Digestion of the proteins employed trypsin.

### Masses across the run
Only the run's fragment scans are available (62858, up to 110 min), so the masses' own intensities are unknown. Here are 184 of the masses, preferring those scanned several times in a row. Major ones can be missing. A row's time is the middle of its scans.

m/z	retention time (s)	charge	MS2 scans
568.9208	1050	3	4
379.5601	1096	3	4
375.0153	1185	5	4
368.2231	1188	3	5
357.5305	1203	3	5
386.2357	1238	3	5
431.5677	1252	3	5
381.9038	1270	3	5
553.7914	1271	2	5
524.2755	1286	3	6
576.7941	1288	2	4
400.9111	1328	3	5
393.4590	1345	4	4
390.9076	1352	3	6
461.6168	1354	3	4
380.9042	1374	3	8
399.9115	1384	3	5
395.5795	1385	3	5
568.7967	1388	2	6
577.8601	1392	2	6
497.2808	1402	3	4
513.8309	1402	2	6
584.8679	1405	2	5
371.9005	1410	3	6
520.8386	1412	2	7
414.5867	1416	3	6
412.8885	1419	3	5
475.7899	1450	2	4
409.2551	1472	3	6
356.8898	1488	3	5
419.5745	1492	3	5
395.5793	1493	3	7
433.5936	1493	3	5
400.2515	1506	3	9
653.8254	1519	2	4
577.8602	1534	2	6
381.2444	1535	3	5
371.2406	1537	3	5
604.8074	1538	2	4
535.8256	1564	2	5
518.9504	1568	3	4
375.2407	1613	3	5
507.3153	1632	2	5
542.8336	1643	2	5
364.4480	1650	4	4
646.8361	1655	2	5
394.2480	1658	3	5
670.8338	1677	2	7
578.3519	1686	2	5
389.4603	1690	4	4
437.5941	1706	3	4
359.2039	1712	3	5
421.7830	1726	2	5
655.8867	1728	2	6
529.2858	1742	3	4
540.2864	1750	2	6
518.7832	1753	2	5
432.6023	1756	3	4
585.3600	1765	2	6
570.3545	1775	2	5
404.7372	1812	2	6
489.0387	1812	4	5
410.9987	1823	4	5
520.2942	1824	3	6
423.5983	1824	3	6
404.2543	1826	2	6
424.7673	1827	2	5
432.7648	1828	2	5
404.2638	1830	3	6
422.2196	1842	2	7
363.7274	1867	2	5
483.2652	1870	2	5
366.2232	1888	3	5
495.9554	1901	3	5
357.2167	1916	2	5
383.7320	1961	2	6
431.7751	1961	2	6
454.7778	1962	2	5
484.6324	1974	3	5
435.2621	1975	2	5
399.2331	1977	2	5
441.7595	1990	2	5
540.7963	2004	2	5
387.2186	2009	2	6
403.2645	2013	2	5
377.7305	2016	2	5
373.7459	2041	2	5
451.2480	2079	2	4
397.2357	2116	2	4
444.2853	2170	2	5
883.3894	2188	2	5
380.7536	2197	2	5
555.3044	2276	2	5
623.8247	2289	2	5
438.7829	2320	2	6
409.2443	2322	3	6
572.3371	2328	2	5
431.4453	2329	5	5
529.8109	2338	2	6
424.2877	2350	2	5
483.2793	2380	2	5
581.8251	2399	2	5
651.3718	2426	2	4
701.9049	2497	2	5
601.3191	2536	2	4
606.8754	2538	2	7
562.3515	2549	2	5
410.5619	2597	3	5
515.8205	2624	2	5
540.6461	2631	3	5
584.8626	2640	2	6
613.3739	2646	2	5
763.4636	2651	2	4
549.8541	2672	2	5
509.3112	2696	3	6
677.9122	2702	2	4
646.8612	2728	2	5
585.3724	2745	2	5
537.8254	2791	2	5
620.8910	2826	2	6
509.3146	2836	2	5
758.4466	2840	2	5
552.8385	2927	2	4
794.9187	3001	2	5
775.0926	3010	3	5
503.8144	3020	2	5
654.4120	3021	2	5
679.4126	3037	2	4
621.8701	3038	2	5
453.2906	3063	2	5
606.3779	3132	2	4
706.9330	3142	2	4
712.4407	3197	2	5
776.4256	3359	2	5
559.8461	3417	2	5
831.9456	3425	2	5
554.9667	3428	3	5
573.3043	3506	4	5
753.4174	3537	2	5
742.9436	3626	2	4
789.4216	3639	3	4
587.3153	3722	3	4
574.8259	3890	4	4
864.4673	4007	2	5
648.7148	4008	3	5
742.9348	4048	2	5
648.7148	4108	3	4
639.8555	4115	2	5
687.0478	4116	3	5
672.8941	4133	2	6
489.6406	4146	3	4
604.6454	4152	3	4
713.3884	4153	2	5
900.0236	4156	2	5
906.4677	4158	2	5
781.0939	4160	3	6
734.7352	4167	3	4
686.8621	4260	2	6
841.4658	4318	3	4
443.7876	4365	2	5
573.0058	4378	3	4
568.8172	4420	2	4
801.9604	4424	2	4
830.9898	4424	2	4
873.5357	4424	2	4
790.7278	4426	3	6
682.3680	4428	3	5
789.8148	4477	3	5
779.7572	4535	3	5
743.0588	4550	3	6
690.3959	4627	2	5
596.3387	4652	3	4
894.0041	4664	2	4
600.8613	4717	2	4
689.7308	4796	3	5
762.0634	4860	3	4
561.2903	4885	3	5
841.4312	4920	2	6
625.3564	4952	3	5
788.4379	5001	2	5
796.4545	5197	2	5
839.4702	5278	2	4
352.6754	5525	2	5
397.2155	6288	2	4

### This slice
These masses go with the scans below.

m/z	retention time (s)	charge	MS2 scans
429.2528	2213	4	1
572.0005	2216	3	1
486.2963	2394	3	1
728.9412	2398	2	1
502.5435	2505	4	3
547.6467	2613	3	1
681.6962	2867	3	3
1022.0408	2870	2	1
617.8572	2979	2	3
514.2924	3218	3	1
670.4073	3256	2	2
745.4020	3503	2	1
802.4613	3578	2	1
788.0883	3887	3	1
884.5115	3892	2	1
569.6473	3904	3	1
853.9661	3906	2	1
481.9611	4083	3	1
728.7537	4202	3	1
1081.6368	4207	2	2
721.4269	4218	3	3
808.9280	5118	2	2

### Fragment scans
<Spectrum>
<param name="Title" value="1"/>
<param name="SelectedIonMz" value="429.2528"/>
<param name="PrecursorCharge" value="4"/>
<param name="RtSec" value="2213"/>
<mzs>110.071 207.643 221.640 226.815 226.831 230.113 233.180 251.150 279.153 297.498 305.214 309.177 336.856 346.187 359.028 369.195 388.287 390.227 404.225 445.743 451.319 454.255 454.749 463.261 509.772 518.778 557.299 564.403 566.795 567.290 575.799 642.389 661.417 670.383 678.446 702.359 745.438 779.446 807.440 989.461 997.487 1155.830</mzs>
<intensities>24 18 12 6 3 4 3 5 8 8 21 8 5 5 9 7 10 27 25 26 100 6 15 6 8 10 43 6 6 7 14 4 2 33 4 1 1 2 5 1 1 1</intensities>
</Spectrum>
Assigned peaks: 451.319 y1; 564.403 y2; 678.446 y3; 221.640 b1++; 557.299 b2; 279.153 b2++; 670.383 b3; 807.440 b4; 404.225 b4++; 454.749 b5++; 518.778 b6++; 346.187 b6+++; 575.799 b7++; 661.417 y3-NH3; 445.743 b5-H2O++; 509.772 b6-H2O++; 566.795 b7-H2O++; 567.290 b7-NH3++; 642.389 a3; 779.446 a4; 230.113 internal-TQ; 251.150 internal-LH; 110.071 imm. H; 305.214 tag ion
Proposed peptides:
1) [TMTpro]-HDLHTQNIK[TMTpro], probability 99%

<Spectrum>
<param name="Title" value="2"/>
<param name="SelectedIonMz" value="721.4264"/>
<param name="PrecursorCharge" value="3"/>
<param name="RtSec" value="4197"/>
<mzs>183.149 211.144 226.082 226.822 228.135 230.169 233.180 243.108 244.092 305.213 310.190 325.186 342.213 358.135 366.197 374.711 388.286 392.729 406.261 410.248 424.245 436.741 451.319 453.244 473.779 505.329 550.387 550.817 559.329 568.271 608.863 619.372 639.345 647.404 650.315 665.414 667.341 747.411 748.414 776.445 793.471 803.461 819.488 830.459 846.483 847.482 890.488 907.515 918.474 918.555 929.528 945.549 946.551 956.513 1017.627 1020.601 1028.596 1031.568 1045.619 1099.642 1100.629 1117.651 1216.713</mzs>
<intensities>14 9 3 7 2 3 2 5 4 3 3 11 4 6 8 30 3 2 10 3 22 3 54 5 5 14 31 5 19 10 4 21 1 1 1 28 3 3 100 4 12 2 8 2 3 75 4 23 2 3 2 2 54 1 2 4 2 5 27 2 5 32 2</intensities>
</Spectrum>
Assigned peaks: 451.319 y1; 550.387 y2; 665.414 y3; 793.471 y4; 907.515 y5; 1020.601 y6; 1117.651 y7; 559.329 y7++; 1216.713 y8; 608.863 y8++; 406.261 b1; 505.329 b2; 619.372 b3; 748.414 b4; 847.482 b5; 946.551 b6; 1045.619 b7; 647.404 y3-H2O; 776.445 y4-NH3; 890.488 y5-NH3; 1099.642 y7-H2O; 1100.629 y7-NH3; 550.817 y7-NH3++; 830.459 b5-NH3; 929.528 b6-NH3; 1028.596 b7-NH3; 819.488 a5; 918.555 a6; 1017.627 a7; 183.149 internal-PI-CO; 211.144 internal-PI; 226.082 internal-NE-H2O; 228.135 internal-IN; 243.108 internal-NQ; 244.092 internal-NE; 325.186 internal-PIN; 358.135 internal-NQD; 453.244 internal-PINQ; 568.271 internal-PINQD; 667.341 internal-PINQDV; 305.213 tag ion
Proposed peptides:
1) [TMTpro]-TVNEVVVPINQDVK[TMTpro], probability 99%

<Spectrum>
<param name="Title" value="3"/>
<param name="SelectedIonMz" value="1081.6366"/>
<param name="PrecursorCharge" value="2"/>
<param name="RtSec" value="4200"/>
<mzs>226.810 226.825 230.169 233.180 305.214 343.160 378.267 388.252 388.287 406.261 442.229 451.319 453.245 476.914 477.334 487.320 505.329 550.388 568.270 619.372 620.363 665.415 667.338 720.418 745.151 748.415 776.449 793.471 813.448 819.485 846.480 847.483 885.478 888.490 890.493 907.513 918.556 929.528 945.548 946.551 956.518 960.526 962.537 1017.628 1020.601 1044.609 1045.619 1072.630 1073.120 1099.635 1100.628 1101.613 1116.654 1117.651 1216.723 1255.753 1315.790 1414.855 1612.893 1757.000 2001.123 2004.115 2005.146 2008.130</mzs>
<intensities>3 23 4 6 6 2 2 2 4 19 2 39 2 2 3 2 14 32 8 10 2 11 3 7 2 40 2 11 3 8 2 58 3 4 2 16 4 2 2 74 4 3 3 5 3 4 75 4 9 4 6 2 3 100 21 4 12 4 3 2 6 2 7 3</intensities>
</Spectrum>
The same neutral mass as scan 2, at another charge and at about the same time. The peaks in common include scan 2's y1, y2, y3, y4, y5, y6, y7 and y8.
Assigned peaks: 451.319 y1; 550.388 y2; 665.415 y3; 793.471 y4; 907.513 y5; 1020.601 y6; 1117.651 y7; 1216.723 y8; 1315.790 y9; 1414.855 y10; 1757.000 y13; 406.261 b1; 505.329 b2; 619.372 b3; 748.415 b4; 847.483 b5; 946.551 b6; 1045.619 b7; 1255.753 b9; 1612.893 b12; 776.449 y4-NH3; 890.493 y5-NH3; 1099.635 y7-H2O; 1100.628 y7-NH3; 487.320 b2-H2O; 929.528 b6-NH3; 378.267 a1; 477.334 a2; 720.418 a4; 819.485 a5; 918.556 a6; 1017.628 a7; 1072.630 precursor-H2O++; 1073.120 precursor-NH3++; 343.160 internal-VNE; 442.229 internal-VNEV; 453.245 internal-PINQ; 568.270 internal-PINQD; 667.338 internal-PINQDV; 305.214 tag ion
Proposed peptides:
1) [TMTpro]-TVNEVVVPINQDVK[TMTpro], probability 99%

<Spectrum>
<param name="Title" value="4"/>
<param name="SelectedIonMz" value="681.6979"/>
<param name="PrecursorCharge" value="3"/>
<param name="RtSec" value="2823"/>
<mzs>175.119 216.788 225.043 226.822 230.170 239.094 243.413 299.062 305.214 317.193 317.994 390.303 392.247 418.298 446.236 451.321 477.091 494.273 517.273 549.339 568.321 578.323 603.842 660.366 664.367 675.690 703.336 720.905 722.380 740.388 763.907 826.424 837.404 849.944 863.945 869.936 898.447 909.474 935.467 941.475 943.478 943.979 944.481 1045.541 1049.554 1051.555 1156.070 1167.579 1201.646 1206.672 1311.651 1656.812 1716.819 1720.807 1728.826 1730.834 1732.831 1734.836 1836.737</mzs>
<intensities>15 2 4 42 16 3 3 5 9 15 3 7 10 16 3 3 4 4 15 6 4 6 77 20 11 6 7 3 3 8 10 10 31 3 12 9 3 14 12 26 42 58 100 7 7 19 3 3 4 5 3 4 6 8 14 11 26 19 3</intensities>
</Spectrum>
Assigned peaks: 175.119 y1; 317.193 y3; 446.236 y4; 517.273 y5; 703.336 y7; 568.321 y8++; 1206.672 y9; 603.842 y9++; 826.424 y13++; 392.247 b1; 578.323 b2; 722.380 b4; 837.404 b5; 763.907 b9++; 863.945 b11++; 675.690 precursor-H2O+++; 305.214 tag ion
Proposed peptides:
1) [TMTpro]-SWGSDAK[TMTpro]GEAEAAR, probability 99%

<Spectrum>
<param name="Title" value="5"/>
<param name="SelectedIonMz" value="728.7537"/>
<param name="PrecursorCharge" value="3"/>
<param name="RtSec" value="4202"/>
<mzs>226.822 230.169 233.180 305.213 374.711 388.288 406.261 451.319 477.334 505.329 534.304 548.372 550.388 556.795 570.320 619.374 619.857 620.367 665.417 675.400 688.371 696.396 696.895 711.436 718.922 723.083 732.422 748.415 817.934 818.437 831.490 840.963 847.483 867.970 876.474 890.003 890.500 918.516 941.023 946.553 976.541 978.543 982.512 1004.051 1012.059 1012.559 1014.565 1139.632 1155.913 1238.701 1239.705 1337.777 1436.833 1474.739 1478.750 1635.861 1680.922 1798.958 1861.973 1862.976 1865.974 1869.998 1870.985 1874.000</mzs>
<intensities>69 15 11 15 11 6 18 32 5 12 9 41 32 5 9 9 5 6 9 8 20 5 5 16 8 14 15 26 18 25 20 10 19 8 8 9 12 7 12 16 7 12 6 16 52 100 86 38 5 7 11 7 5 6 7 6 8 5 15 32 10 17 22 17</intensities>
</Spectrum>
Relative to scan 3, this peptide measures about 21.98 Da heavier. The peaks in common include that scan's b1, b2, b3, b4, b5, b6, y1 and y2. Shifted by that mass: scan 3's y7 to 1139.632, y8 to 1238.701, y9 to 1337.777, y10 to 1436.833.
Assigned peaks: 451.319 y1; 550.388 y2; 1139.632 y7; 570.320 y7++; 1238.701 y8; 619.857 y8++; 1337.777 y9; 1436.833 y10; 718.922 y10++; 890.003 y13++; 406.261 b1; 505.329 b2; 619.374 b3; 748.415 b4; 847.483 b5; 946.553 b6; 477.334 a2; 723.083 precursor-NH3+++; 305.213 tag ion; 890.500 y13++ 13C; 1239.705 y8 13C
Proposed peptides:
1) [TMTpro]-TVNEVVVPINQDVK[TMTpro] plus a sodium ion in place of a proton (+21.982 Da), site not determined, probability 90%

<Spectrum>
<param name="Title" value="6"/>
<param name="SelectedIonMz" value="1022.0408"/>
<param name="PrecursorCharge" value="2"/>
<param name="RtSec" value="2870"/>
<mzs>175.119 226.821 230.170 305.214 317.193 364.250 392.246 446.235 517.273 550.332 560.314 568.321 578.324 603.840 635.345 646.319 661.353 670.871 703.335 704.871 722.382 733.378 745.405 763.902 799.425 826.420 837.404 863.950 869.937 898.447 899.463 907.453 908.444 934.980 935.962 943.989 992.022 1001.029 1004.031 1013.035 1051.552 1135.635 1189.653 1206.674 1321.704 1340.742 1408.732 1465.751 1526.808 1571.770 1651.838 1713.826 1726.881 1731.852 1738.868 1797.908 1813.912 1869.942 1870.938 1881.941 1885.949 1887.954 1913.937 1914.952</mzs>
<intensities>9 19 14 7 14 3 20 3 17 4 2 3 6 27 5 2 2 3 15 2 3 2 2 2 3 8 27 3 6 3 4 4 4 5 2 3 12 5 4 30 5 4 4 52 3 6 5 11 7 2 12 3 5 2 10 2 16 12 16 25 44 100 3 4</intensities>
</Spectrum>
Same neutral mass as scan 4, in a different charge state. Recurring here: scan 4's y3, y4, y5, y7, y8++, y9, y9++ and y13++.
Assigned peaks: 175.119 y1; 317.193 y3; 446.235 y4; 517.273 y5; 646.319 y6; 703.335 y7; 1135.635 y8; 568.321 y8++; 1206.674 y9; 603.840 y9++; 1321.704 y10; 661.353 y10++; 1408.732 y11; 704.871 y11++; 1465.751 y12; 733.378 y12++; 1651.838 y13; 826.420 y13++; 392.246 b1; 578.324 b2; 635.345 b3; 722.382 b4; 837.404 b5; 908.444 b6; 1340.742 b7; 670.871 b7++; 1526.808 b9; 763.902 b9++; 799.425 b10++; 1726.881 b11; 863.950 b11++; 1797.908 b12; 899.463 b12++; 934.980 b13++; 1189.653 y9-NH3; 560.314 b2-H2O; 364.250 a1; 550.332 a2; 1013.035 precursor-H2O++; 305.214 tag ion
Proposed peptides:
1) [TMTpro]-SWGSDAK[TMTpro]GEAEAAR, probability 99%

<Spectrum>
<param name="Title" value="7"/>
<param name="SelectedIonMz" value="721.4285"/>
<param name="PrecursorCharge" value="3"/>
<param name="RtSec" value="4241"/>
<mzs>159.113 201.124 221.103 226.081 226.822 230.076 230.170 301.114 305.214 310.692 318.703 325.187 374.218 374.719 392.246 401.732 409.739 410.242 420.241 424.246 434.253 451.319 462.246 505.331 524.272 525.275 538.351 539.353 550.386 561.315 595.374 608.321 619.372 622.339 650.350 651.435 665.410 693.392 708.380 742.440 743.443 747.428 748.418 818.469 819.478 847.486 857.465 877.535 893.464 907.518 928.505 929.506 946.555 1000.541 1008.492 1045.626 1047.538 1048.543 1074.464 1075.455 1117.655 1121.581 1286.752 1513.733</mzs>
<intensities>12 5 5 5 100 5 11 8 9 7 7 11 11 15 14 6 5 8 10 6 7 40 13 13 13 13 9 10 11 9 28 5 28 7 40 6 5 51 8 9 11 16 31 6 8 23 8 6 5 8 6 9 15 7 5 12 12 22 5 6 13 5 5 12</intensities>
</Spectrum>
The same neutral mass as scan 3, in a different charge state. The peaks in common include that scan's b5, b6, b7, y1, y2, y3, y5 and y7.
Assigned peaks: 451.319 y1; 550.386 y2; 665.410 y3; 907.518 y5; 1117.655 y7; 505.331 b2; 619.372 b3; 748.418 b4; 847.486 b5; 946.555 b6; 1045.626 b7; 325.187 internal-PIN; 305.214 tag ion
Proposed peptides:
1) [TMTpro]-TVNEVVVPINQDVK[TMTpro], probability 99%
Apparently also in the isolation window: [TMTpro]-SLNQANDIAADFGSK[TMTpro], charge 3, m/z 720.39; its peaks: 538.351 y2; 595.374 y3; 742.440 y4; 747.428 b4; 818.469 b5; 857.465 y5; 928.505 y6; 1047.538 b7

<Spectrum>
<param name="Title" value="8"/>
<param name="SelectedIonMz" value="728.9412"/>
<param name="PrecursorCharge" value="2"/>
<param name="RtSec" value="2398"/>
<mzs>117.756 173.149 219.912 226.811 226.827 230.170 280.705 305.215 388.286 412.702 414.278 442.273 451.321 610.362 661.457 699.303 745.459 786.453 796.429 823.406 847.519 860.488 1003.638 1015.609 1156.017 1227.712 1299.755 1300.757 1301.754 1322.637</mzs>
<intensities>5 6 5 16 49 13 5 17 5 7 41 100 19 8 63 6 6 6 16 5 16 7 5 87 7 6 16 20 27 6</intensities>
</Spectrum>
Assigned peaks: 451.321 y1; 661.457 y3; 847.519 y5; 1015.609 y7; 442.273 b1; 610.362 b3; 796.429 b5; 414.278 a1; 305.215 tag ion
Proposed peptides:
1) [TMTpro]-HPAGEPLK[TMTpro], probability 85%

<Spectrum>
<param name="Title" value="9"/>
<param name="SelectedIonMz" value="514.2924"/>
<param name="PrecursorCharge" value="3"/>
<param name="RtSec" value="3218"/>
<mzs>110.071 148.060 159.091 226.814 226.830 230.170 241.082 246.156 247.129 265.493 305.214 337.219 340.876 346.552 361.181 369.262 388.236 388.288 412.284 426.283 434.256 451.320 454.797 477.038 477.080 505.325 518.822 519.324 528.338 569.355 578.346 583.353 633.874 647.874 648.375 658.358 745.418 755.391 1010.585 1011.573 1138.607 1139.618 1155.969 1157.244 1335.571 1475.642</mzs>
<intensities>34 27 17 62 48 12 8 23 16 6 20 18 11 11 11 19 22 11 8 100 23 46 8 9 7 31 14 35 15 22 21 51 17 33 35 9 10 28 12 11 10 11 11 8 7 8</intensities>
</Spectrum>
Assigned peaks: 148.060 y1; 247.129 y2; 369.262 b1++; 426.283 b2++; 519.324 b3++; 583.353 b4++; 647.874 b5++; 159.091 imm. W; 305.214 tag ion; 648.375 b5++ 13C
Proposed peptides:
1) [TMTpro]-K[TMTpro]NWQEVE, probability 99%

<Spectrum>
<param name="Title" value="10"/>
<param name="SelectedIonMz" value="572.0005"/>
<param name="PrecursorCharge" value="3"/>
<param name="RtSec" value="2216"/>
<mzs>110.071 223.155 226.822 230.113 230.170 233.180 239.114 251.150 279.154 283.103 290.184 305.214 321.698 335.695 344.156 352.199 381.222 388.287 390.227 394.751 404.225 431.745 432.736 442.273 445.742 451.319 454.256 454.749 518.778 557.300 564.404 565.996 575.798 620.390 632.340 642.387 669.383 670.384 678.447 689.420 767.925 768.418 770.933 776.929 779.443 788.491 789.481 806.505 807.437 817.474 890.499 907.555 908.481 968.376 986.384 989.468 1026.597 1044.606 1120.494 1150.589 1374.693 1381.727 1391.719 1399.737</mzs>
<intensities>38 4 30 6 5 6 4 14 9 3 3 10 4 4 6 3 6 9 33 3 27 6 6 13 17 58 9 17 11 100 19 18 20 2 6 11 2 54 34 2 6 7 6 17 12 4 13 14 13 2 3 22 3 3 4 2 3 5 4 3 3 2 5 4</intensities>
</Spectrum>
Same neutral mass as scan 1, at another charge and at about the same time. The peaks in common include that scan's b4, b4++, b5++, b6++, b7++, y1, y2 and y3.
Assigned peaks: 451.319 y1; 564.404 y2; 678.447 y3; 806.505 y4; 907.555 y5; 1044.606 y6; 442.273 b1; 557.300 b2; 279.154 b2++; 670.384 b3; 335.695 b3++; 807.437 b4; 404.225 b4++; 908.481 b5; 454.749 b5++; 518.778 b6++; 1150.589 b7; 575.798 b7++; 632.340 b8++; 788.491 y4-H2O; 789.481 y4-NH3; 1026.597 y6-H2O; 445.742 b5-H2O++; 642.387 a3; 779.443 a4; 565.996 precursor-H2O+++; 223.155 internal-LH-CO; 230.113 internal-TQ; 239.114 internal-HT; 251.150 internal-LH; 344.156 internal-TQN; 352.199 internal-LHT; 110.071 imm. H; 305.214 tag ion
Proposed peptides:
1) [TMTpro]-HDLHTQNIK[TMTpro], probability 99%

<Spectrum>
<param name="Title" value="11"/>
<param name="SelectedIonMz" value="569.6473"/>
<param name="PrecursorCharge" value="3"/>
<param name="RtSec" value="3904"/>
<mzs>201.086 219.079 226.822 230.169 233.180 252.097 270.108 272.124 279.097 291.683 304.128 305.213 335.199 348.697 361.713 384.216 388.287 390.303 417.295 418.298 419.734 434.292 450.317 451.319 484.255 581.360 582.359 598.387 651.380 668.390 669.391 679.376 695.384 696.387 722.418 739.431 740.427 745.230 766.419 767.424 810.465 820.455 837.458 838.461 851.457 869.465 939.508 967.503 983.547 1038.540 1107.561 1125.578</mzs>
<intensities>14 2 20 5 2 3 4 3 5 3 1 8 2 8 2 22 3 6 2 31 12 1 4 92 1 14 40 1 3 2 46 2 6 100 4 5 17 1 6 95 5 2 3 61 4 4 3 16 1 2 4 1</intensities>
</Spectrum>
Assigned peaks: 451.319 y1; 582.359 y2; 291.683 y2++; 669.391 y3; 335.199 y3++; 740.427 y4; 869.465 y5; 418.298 b1; 581.360 b2; 696.387 b3; 767.424 b4; 838.461 b5; 967.503 b6; 1038.540 b7; 1125.578 b8; 434.292 y1-NH3; 651.380 y3-H2O; 722.418 y4-H2O; 361.713 y4-H2O++; 851.457 y5-H2O; 820.455 b5-H2O; 1107.561 b8-H2O; 390.303 a1; 668.390 a3; 739.431 a4; 810.465 a5; 939.508 a6; 201.086 internal-AE; 219.079 internal-SM; 272.124 internal-AAE; 279.097 internal-YD; 305.213 tag ion
Proposed peptides:
1) [TMTpro]-IYDAAEASMK[TMTpro], probability 99%

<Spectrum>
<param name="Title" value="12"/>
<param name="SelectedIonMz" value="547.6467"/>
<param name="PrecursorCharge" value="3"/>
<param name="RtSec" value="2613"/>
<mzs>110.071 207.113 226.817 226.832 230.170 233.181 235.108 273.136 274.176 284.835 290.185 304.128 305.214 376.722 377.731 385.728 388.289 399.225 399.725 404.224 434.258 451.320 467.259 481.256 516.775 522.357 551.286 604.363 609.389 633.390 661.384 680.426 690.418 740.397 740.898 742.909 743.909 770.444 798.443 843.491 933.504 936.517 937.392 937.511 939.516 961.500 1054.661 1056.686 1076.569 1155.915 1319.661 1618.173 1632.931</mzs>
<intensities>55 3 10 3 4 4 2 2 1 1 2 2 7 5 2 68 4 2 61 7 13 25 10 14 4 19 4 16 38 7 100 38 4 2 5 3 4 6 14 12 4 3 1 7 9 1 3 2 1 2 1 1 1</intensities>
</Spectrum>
Assigned peaks: 451.320 y1; 522.357 y2; 609.389 y3; 680.426 y4; 843.491 y5; 434.258 b1; 604.363 b3; 661.384 b4; 798.443 b5; 399.725 b5++; 961.500 b6; 481.256 b6++; 516.775 b7++; 551.286 b8-H2O++; 633.390 a4; 770.444 a5; 207.113 internal-YA-CO; 235.108 internal-YA; 110.071 imm. H; 305.214 tag ion
Proposed peptides:
1) [TMTpro]-ELGGHYASAK[TMTpro], probability 99%

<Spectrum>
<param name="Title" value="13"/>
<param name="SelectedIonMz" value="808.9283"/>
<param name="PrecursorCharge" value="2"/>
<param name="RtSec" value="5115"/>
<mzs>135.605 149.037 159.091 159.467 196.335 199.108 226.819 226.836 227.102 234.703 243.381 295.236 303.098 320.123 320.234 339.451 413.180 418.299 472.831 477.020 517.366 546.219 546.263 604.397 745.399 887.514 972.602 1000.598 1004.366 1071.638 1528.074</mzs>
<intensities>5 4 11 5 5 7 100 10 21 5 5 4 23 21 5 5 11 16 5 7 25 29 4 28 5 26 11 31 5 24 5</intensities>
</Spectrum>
Assigned peaks: 320.123 y2; 546.219 y4; 418.299 b1; 517.366 b2; 604.397 b3; 887.514 b6; 1000.598 b7; 1071.638 b8; 972.602 a7; 199.108 internal-PE-CO; 227.102 internal-PE; 413.180 internal-PEW; 159.091 imm. W
Proposed peptides:
1) [TMTpro]-LVSPEGLAPEWD, probability 99%

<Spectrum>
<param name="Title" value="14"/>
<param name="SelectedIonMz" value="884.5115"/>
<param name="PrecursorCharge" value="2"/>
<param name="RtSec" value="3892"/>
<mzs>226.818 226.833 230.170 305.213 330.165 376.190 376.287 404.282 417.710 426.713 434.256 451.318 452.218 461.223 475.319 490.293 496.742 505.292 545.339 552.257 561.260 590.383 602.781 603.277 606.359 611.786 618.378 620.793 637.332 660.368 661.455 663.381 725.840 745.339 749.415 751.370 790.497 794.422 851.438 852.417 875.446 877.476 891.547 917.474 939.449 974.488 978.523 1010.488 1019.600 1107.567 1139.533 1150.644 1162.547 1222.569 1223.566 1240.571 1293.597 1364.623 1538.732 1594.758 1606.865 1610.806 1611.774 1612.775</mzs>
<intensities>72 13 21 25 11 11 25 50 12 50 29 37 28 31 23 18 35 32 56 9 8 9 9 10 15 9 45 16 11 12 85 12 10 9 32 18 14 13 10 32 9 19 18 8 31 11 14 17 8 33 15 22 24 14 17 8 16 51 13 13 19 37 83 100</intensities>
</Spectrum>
Assigned peaks: 451.318 y1; 661.455 y3; 790.497 y4; 891.547 y5; 1019.600 y6; 1150.644 y7; 434.256 b1; 505.292 b2; 618.378 b3; 749.415 b4; 877.476 b5; 978.523 b6; 1107.567 b7; 590.383 a3; 305.213 tag ion
Proposed peptides:
1) [TMTpro]-EAIMQTEPLK[TMTpro], probability 99%
Apparently also in the isolation window: [TMTpro]-VAMGMGQEDVSALR, charge 2, m/z 884.46; its peaks: 475.319 b2; 545.339 y5; 606.359 b3; 660.368 y6; 663.381 b4; 794.422 b5; 851.438 b6; 974.488 y9; 1162.547 y11; 1223.566 b9; 1293.597 y12; 1364.623 y13

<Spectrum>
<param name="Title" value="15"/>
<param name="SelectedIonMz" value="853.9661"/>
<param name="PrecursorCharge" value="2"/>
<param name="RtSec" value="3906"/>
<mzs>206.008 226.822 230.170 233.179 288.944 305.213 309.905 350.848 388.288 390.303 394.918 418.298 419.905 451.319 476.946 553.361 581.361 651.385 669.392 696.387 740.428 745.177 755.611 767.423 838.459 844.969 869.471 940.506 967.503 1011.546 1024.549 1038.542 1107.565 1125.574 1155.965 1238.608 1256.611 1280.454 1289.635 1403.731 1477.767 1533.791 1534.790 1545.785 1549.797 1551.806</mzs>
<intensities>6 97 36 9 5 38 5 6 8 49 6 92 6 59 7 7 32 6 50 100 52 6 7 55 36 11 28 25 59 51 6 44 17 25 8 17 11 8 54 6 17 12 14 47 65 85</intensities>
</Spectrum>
Same neutral mass as scan 11, in a different charge state and at about the same time. Recurring here: that scan's b5, b6, b7, b8, y1, y3, y4 and y5.
Assigned peaks: 451.319 y1; 669.392 y3; 740.428 y4; 869.471 y5; 940.506 y6; 1011.546 y7; 1289.635 y9; 418.298 b1; 581.361 b2; 696.387 b3; 767.423 b4; 838.459 b5; 967.503 b6; 1038.542 b7; 1125.574 b8; 1256.611 b9; 651.385 y3-H2O; 1107.565 b8-H2O; 1238.608 b9-H2O; 390.303 a1; 553.361 a2; 305.213 tag ion
Proposed peptides:
1) [TMTpro]-IYDAAEASMK[TMTpro], probability 99%

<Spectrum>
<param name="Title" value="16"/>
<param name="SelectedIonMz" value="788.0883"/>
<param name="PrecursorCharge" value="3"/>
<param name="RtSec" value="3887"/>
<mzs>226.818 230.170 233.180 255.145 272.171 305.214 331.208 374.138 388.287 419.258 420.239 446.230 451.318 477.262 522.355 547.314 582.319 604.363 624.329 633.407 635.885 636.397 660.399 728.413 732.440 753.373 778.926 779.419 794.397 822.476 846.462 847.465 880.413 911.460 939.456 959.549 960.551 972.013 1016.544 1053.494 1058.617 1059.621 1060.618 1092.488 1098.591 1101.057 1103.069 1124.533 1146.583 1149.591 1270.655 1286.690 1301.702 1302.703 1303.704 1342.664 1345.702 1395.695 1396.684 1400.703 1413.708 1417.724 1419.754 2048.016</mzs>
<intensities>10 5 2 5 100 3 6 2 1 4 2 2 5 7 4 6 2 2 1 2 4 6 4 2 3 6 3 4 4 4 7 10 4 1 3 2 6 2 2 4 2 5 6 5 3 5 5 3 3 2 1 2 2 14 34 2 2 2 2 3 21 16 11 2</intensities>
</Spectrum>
Assigned peaks: 331.208 y3; 446.230 y4; 880.413 y8; 1092.488 y10; 972.013 y15++; 420.239 b1; 604.363 b3; 635.885 b6++; 1016.544 b13++; 305.214 tag ion
Proposed peptides:
1) [TMTpro]-DALYAK[TMTpro]PDFSEADGVR, probability 90%
Apparently also in the isolation window: [TMTpro]-NQIADLVGADPR, charge 2, m/z 786.94; its peaks: 272.171 y2; 547.314 b2; 660.399 b3; 846.462 b5; 959.549 b6; 1058.617 b7; 1301.702 b10

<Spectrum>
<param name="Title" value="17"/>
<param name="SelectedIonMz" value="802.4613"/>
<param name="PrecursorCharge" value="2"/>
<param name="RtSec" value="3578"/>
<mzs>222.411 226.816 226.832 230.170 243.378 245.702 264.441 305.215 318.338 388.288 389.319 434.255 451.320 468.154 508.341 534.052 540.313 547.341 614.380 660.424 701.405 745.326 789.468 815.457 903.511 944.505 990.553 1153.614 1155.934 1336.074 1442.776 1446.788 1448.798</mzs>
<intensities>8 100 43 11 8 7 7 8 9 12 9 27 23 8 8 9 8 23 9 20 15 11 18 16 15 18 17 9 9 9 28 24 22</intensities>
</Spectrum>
Assigned peaks: 451.320 y1; 614.380 y2; 701.405 y3; 815.457 y4; 944.505 y5; 434.255 b1; 547.341 b2; 660.424 b3; 789.468 b4; 903.511 b5; 990.553 b6; 1153.614 b7; 305.215 tag ion
Proposed peptides:
1) [TMTpro]-ELIENSYK[TMTpro], probability 99%

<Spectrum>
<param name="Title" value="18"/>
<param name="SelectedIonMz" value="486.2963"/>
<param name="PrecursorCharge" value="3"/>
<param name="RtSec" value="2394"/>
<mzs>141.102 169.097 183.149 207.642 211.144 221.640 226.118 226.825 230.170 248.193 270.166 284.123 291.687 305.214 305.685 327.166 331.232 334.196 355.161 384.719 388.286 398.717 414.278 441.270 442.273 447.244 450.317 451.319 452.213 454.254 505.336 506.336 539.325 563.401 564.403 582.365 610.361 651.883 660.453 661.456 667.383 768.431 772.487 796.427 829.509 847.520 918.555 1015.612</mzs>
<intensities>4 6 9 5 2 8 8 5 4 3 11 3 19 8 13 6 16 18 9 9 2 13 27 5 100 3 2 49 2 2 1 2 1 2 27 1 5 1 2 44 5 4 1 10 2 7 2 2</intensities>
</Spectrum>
Same neutral mass as scan 8, at another charge and at about the same time. Shared peaks include that scan's b1, b3, b5, y1, y3, y5 and y7.
Assigned peaks: 451.319 y1; 564.403 y2; 661.456 y3; 331.232 y3++; 847.520 y5; 918.555 y6; 1015.612 y7; 442.273 b1; 221.640 b1++; 539.325 b2; 270.166 b2++; 610.361 b3; 305.685 b3++; 667.383 b4; 334.196 b4++; 796.427 b5; 398.717 b5++; 447.244 b6++; 772.487 y4-H2O; 829.509 y5-H2O; 414.278 a1; 582.365 a3; 768.431 a5; 141.102 internal-PA-CO; 169.097 internal-PA; 183.149 internal-PL-CO; 211.144 internal-PL; 226.118 internal-PAG; 284.123 internal-GEP; 355.161 internal-PAGE; 452.213 internal-PAGEP; 305.214 tag ion
Proposed peptides:
1) [TMTpro]-HPAGEPLK[TMTpro], probability 99%

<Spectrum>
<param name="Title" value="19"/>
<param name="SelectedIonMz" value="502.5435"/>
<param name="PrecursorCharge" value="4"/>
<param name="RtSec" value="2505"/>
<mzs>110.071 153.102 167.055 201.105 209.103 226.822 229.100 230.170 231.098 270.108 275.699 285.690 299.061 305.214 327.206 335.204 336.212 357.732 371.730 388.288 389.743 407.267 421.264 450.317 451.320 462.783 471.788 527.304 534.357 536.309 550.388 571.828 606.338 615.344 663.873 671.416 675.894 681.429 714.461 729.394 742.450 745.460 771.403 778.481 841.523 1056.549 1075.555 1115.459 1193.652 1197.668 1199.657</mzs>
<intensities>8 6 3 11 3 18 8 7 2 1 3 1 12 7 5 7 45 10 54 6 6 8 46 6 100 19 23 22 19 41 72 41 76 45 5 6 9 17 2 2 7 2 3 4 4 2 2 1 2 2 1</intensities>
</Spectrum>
Assigned peaks: 451.320 y1; 550.388 y2; 275.699 y2++; 681.429 y3; 778.481 y4; 389.743 y4++; 534.357 b2; 671.416 b3; 336.212 b3++; 742.450 b4; 371.730 b4++; 841.523 b5; 421.264 b5++; 471.788 b6++; 536.309 b7++; 571.828 b8++; 615.344 b9++; 663.873 b10++; 729.394 b11++; 327.206 b3-H2O++; 462.783 b6-H2O++; 527.304 b7-H2O++; 606.338 b9-H2O++; 714.461 a4; 201.105 internal-PM-CO; 209.103 internal-HA; 229.100 internal-PM; 231.098 internal-TE; 110.071 imm. H; 305.214 tag ion
Proposed peptides:
1) TK[TMTpro]HAVTEASPMVK[TMTpro], probability 99%

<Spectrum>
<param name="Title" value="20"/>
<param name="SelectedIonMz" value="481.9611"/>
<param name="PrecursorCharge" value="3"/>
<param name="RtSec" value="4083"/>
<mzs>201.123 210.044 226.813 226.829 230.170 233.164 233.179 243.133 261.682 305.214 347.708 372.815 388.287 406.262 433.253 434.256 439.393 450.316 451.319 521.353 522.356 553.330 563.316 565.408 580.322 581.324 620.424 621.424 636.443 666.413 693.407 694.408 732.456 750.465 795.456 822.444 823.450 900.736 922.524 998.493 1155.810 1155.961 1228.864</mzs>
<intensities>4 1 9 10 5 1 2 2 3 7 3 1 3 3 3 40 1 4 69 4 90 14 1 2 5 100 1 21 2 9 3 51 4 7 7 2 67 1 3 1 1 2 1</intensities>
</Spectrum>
Assigned peaks: 451.319 y1; 522.356 y2; 261.682 y2++; 621.424 y3; 750.465 y4; 434.256 b1; 581.324 b2; 694.408 b3; 823.450 b4; 922.524 b5; 732.456 y4-H2O; 563.316 b2-H2O; 406.262 a1; 553.330 a2; 666.413 a3; 795.456 a4; 243.133 internal-IE; 305.214 tag ion
Proposed peptides:
1) [TMTpro]-EFIEVAK[TMTpro], probability 99%

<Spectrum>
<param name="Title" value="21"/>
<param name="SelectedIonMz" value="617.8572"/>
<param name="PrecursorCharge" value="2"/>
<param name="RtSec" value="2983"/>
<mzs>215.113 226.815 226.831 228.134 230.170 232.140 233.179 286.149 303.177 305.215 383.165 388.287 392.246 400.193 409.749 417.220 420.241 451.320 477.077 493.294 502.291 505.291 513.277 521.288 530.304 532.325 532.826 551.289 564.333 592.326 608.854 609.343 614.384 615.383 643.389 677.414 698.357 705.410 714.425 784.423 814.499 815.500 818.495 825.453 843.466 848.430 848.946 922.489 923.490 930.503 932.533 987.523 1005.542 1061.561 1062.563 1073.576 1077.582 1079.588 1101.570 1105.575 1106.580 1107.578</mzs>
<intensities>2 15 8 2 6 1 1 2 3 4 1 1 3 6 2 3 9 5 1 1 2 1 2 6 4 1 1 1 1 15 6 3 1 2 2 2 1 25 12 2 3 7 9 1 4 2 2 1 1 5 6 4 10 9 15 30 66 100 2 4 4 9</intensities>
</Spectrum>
Assigned peaks: 232.140 y2; 303.177 y3; 417.220 y4; 530.304 y5; 643.389 y6; 714.425 y7; 843.466 y8; 392.246 b1; 521.288 b2; 592.326 b3; 705.410 b4; 818.495 b5; 932.533 b6; 215.113 y2-NH3; 286.149 y3-NH3; 400.193 y4-NH3; 513.277 y5-NH3; 825.453 y8-H2O; 493.294 a2; 564.333 a3; 677.414 a4; 608.854 precursor-H2O++; 609.343 precursor-NH3++; 305.215 tag ion
Proposed peptides:
1) [TMTpro]-SEALLNAGR, probability 99%

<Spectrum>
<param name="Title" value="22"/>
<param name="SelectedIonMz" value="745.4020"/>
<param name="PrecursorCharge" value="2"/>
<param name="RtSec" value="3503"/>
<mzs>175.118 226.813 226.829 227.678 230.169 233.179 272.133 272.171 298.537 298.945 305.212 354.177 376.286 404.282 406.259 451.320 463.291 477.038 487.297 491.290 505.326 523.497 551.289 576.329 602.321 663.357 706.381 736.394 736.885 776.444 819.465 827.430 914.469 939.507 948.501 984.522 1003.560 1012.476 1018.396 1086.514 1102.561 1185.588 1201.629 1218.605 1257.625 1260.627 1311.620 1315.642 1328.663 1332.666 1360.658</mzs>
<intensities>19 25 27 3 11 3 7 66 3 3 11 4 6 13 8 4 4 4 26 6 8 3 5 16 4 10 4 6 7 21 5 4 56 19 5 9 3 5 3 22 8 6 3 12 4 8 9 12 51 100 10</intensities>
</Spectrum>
Assigned peaks: 175.118 y1; 551.289 y4; 827.430 y6; 914.469 y7; 1086.514 y9; 404.282 b1; 576.329 b3; 663.357 b4; 776.444 b5; 939.507 b6; 1102.561 b7; 1201.629 b8; 272.133 y2-NH3; 1012.476 y8-NH3; 376.286 a1; 736.394 precursor-H2O++; 736.885 precursor-NH3++; 305.212 tag ion
Proposed peptides:
1) [TMTpro]-VGDSIYYVNR, probability 99%

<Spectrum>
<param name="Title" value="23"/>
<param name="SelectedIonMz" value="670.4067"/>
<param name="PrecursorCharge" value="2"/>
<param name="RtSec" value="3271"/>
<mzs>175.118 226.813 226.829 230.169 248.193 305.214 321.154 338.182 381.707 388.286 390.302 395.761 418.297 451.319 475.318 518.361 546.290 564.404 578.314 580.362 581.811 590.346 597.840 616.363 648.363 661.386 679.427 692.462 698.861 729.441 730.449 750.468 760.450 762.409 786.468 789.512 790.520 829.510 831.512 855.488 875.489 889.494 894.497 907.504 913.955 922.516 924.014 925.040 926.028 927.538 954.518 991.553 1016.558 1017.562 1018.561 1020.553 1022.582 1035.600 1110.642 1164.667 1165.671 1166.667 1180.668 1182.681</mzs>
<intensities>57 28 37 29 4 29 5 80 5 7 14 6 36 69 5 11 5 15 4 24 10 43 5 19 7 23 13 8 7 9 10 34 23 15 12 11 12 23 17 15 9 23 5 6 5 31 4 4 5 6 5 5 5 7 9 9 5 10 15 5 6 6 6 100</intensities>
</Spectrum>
Assigned peaks: 451.319 y1; 580.362 y2; 679.427 y3; 750.468 y4; 922.516 y6; 418.297 b1; 475.318 b2; 590.346 b3; 661.386 b4; 760.450 b5; 889.494 b6; 390.302 a1; 305.214 tag ion
Proposed peptides:
1) [TMTpro]-LGDAVEK[TMTpro], probability 99%

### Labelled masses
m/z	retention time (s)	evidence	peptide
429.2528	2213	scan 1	[TMTpro]-HDLHTQNIK[TMTpro]
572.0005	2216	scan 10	[TMTpro]-HDLHTQNIK[TMTpro]
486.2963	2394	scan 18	[TMTpro]-HPAGEPLK[TMTpro]
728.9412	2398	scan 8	[TMTpro]-HPAGEPLK[TMTpro]
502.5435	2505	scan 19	TK[TMTpro]HAVTEASPMVK[TMTpro]
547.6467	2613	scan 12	[TMTpro]-ELGGHYASAK[TMTpro]
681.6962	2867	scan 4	[TMTpro]-SWGSDAK[TMTpro]GEAEAAR
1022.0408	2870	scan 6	[TMTpro]-SWGSDAK[TMTpro]GEAEAAR
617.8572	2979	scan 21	[TMTpro]-SEALLNAGR
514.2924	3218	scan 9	[TMTpro]-K[TMTpro]NWQEVE
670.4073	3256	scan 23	[TMTpro]-LGDAVEK[TMTpro]
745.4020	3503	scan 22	[TMTpro]-VGDSIYYVNR
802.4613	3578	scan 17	[TMTpro]-ELIENSYK[TMTpro]
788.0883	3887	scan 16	[TMTpro]-DALYAK[TMTpro]PDFSEADGVR
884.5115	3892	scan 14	[TMTpro]-EAIMQTEPLK[TMTpro]
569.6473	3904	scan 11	[TMTpro]-IYDAAEASMK[TMTpro]
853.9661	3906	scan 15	[TMTpro]-IYDAAEASMK[TMTpro]
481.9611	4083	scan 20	[TMTpro]-EFIEVAK[TMTpro]
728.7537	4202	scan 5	[TMTpro]-TVNEVVVPINQDVK[TMTpro] + a sodium ion in place of a proton (+21.982 Da) (site open)
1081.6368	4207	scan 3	[TMTpro]-TVNEVVVPINQDVK[TMTpro]
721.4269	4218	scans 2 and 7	[TMTpro]-TVNEVVVPINQDVK[TMTpro]
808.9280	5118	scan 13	[TMTpro]-LVSPEGLAPEWD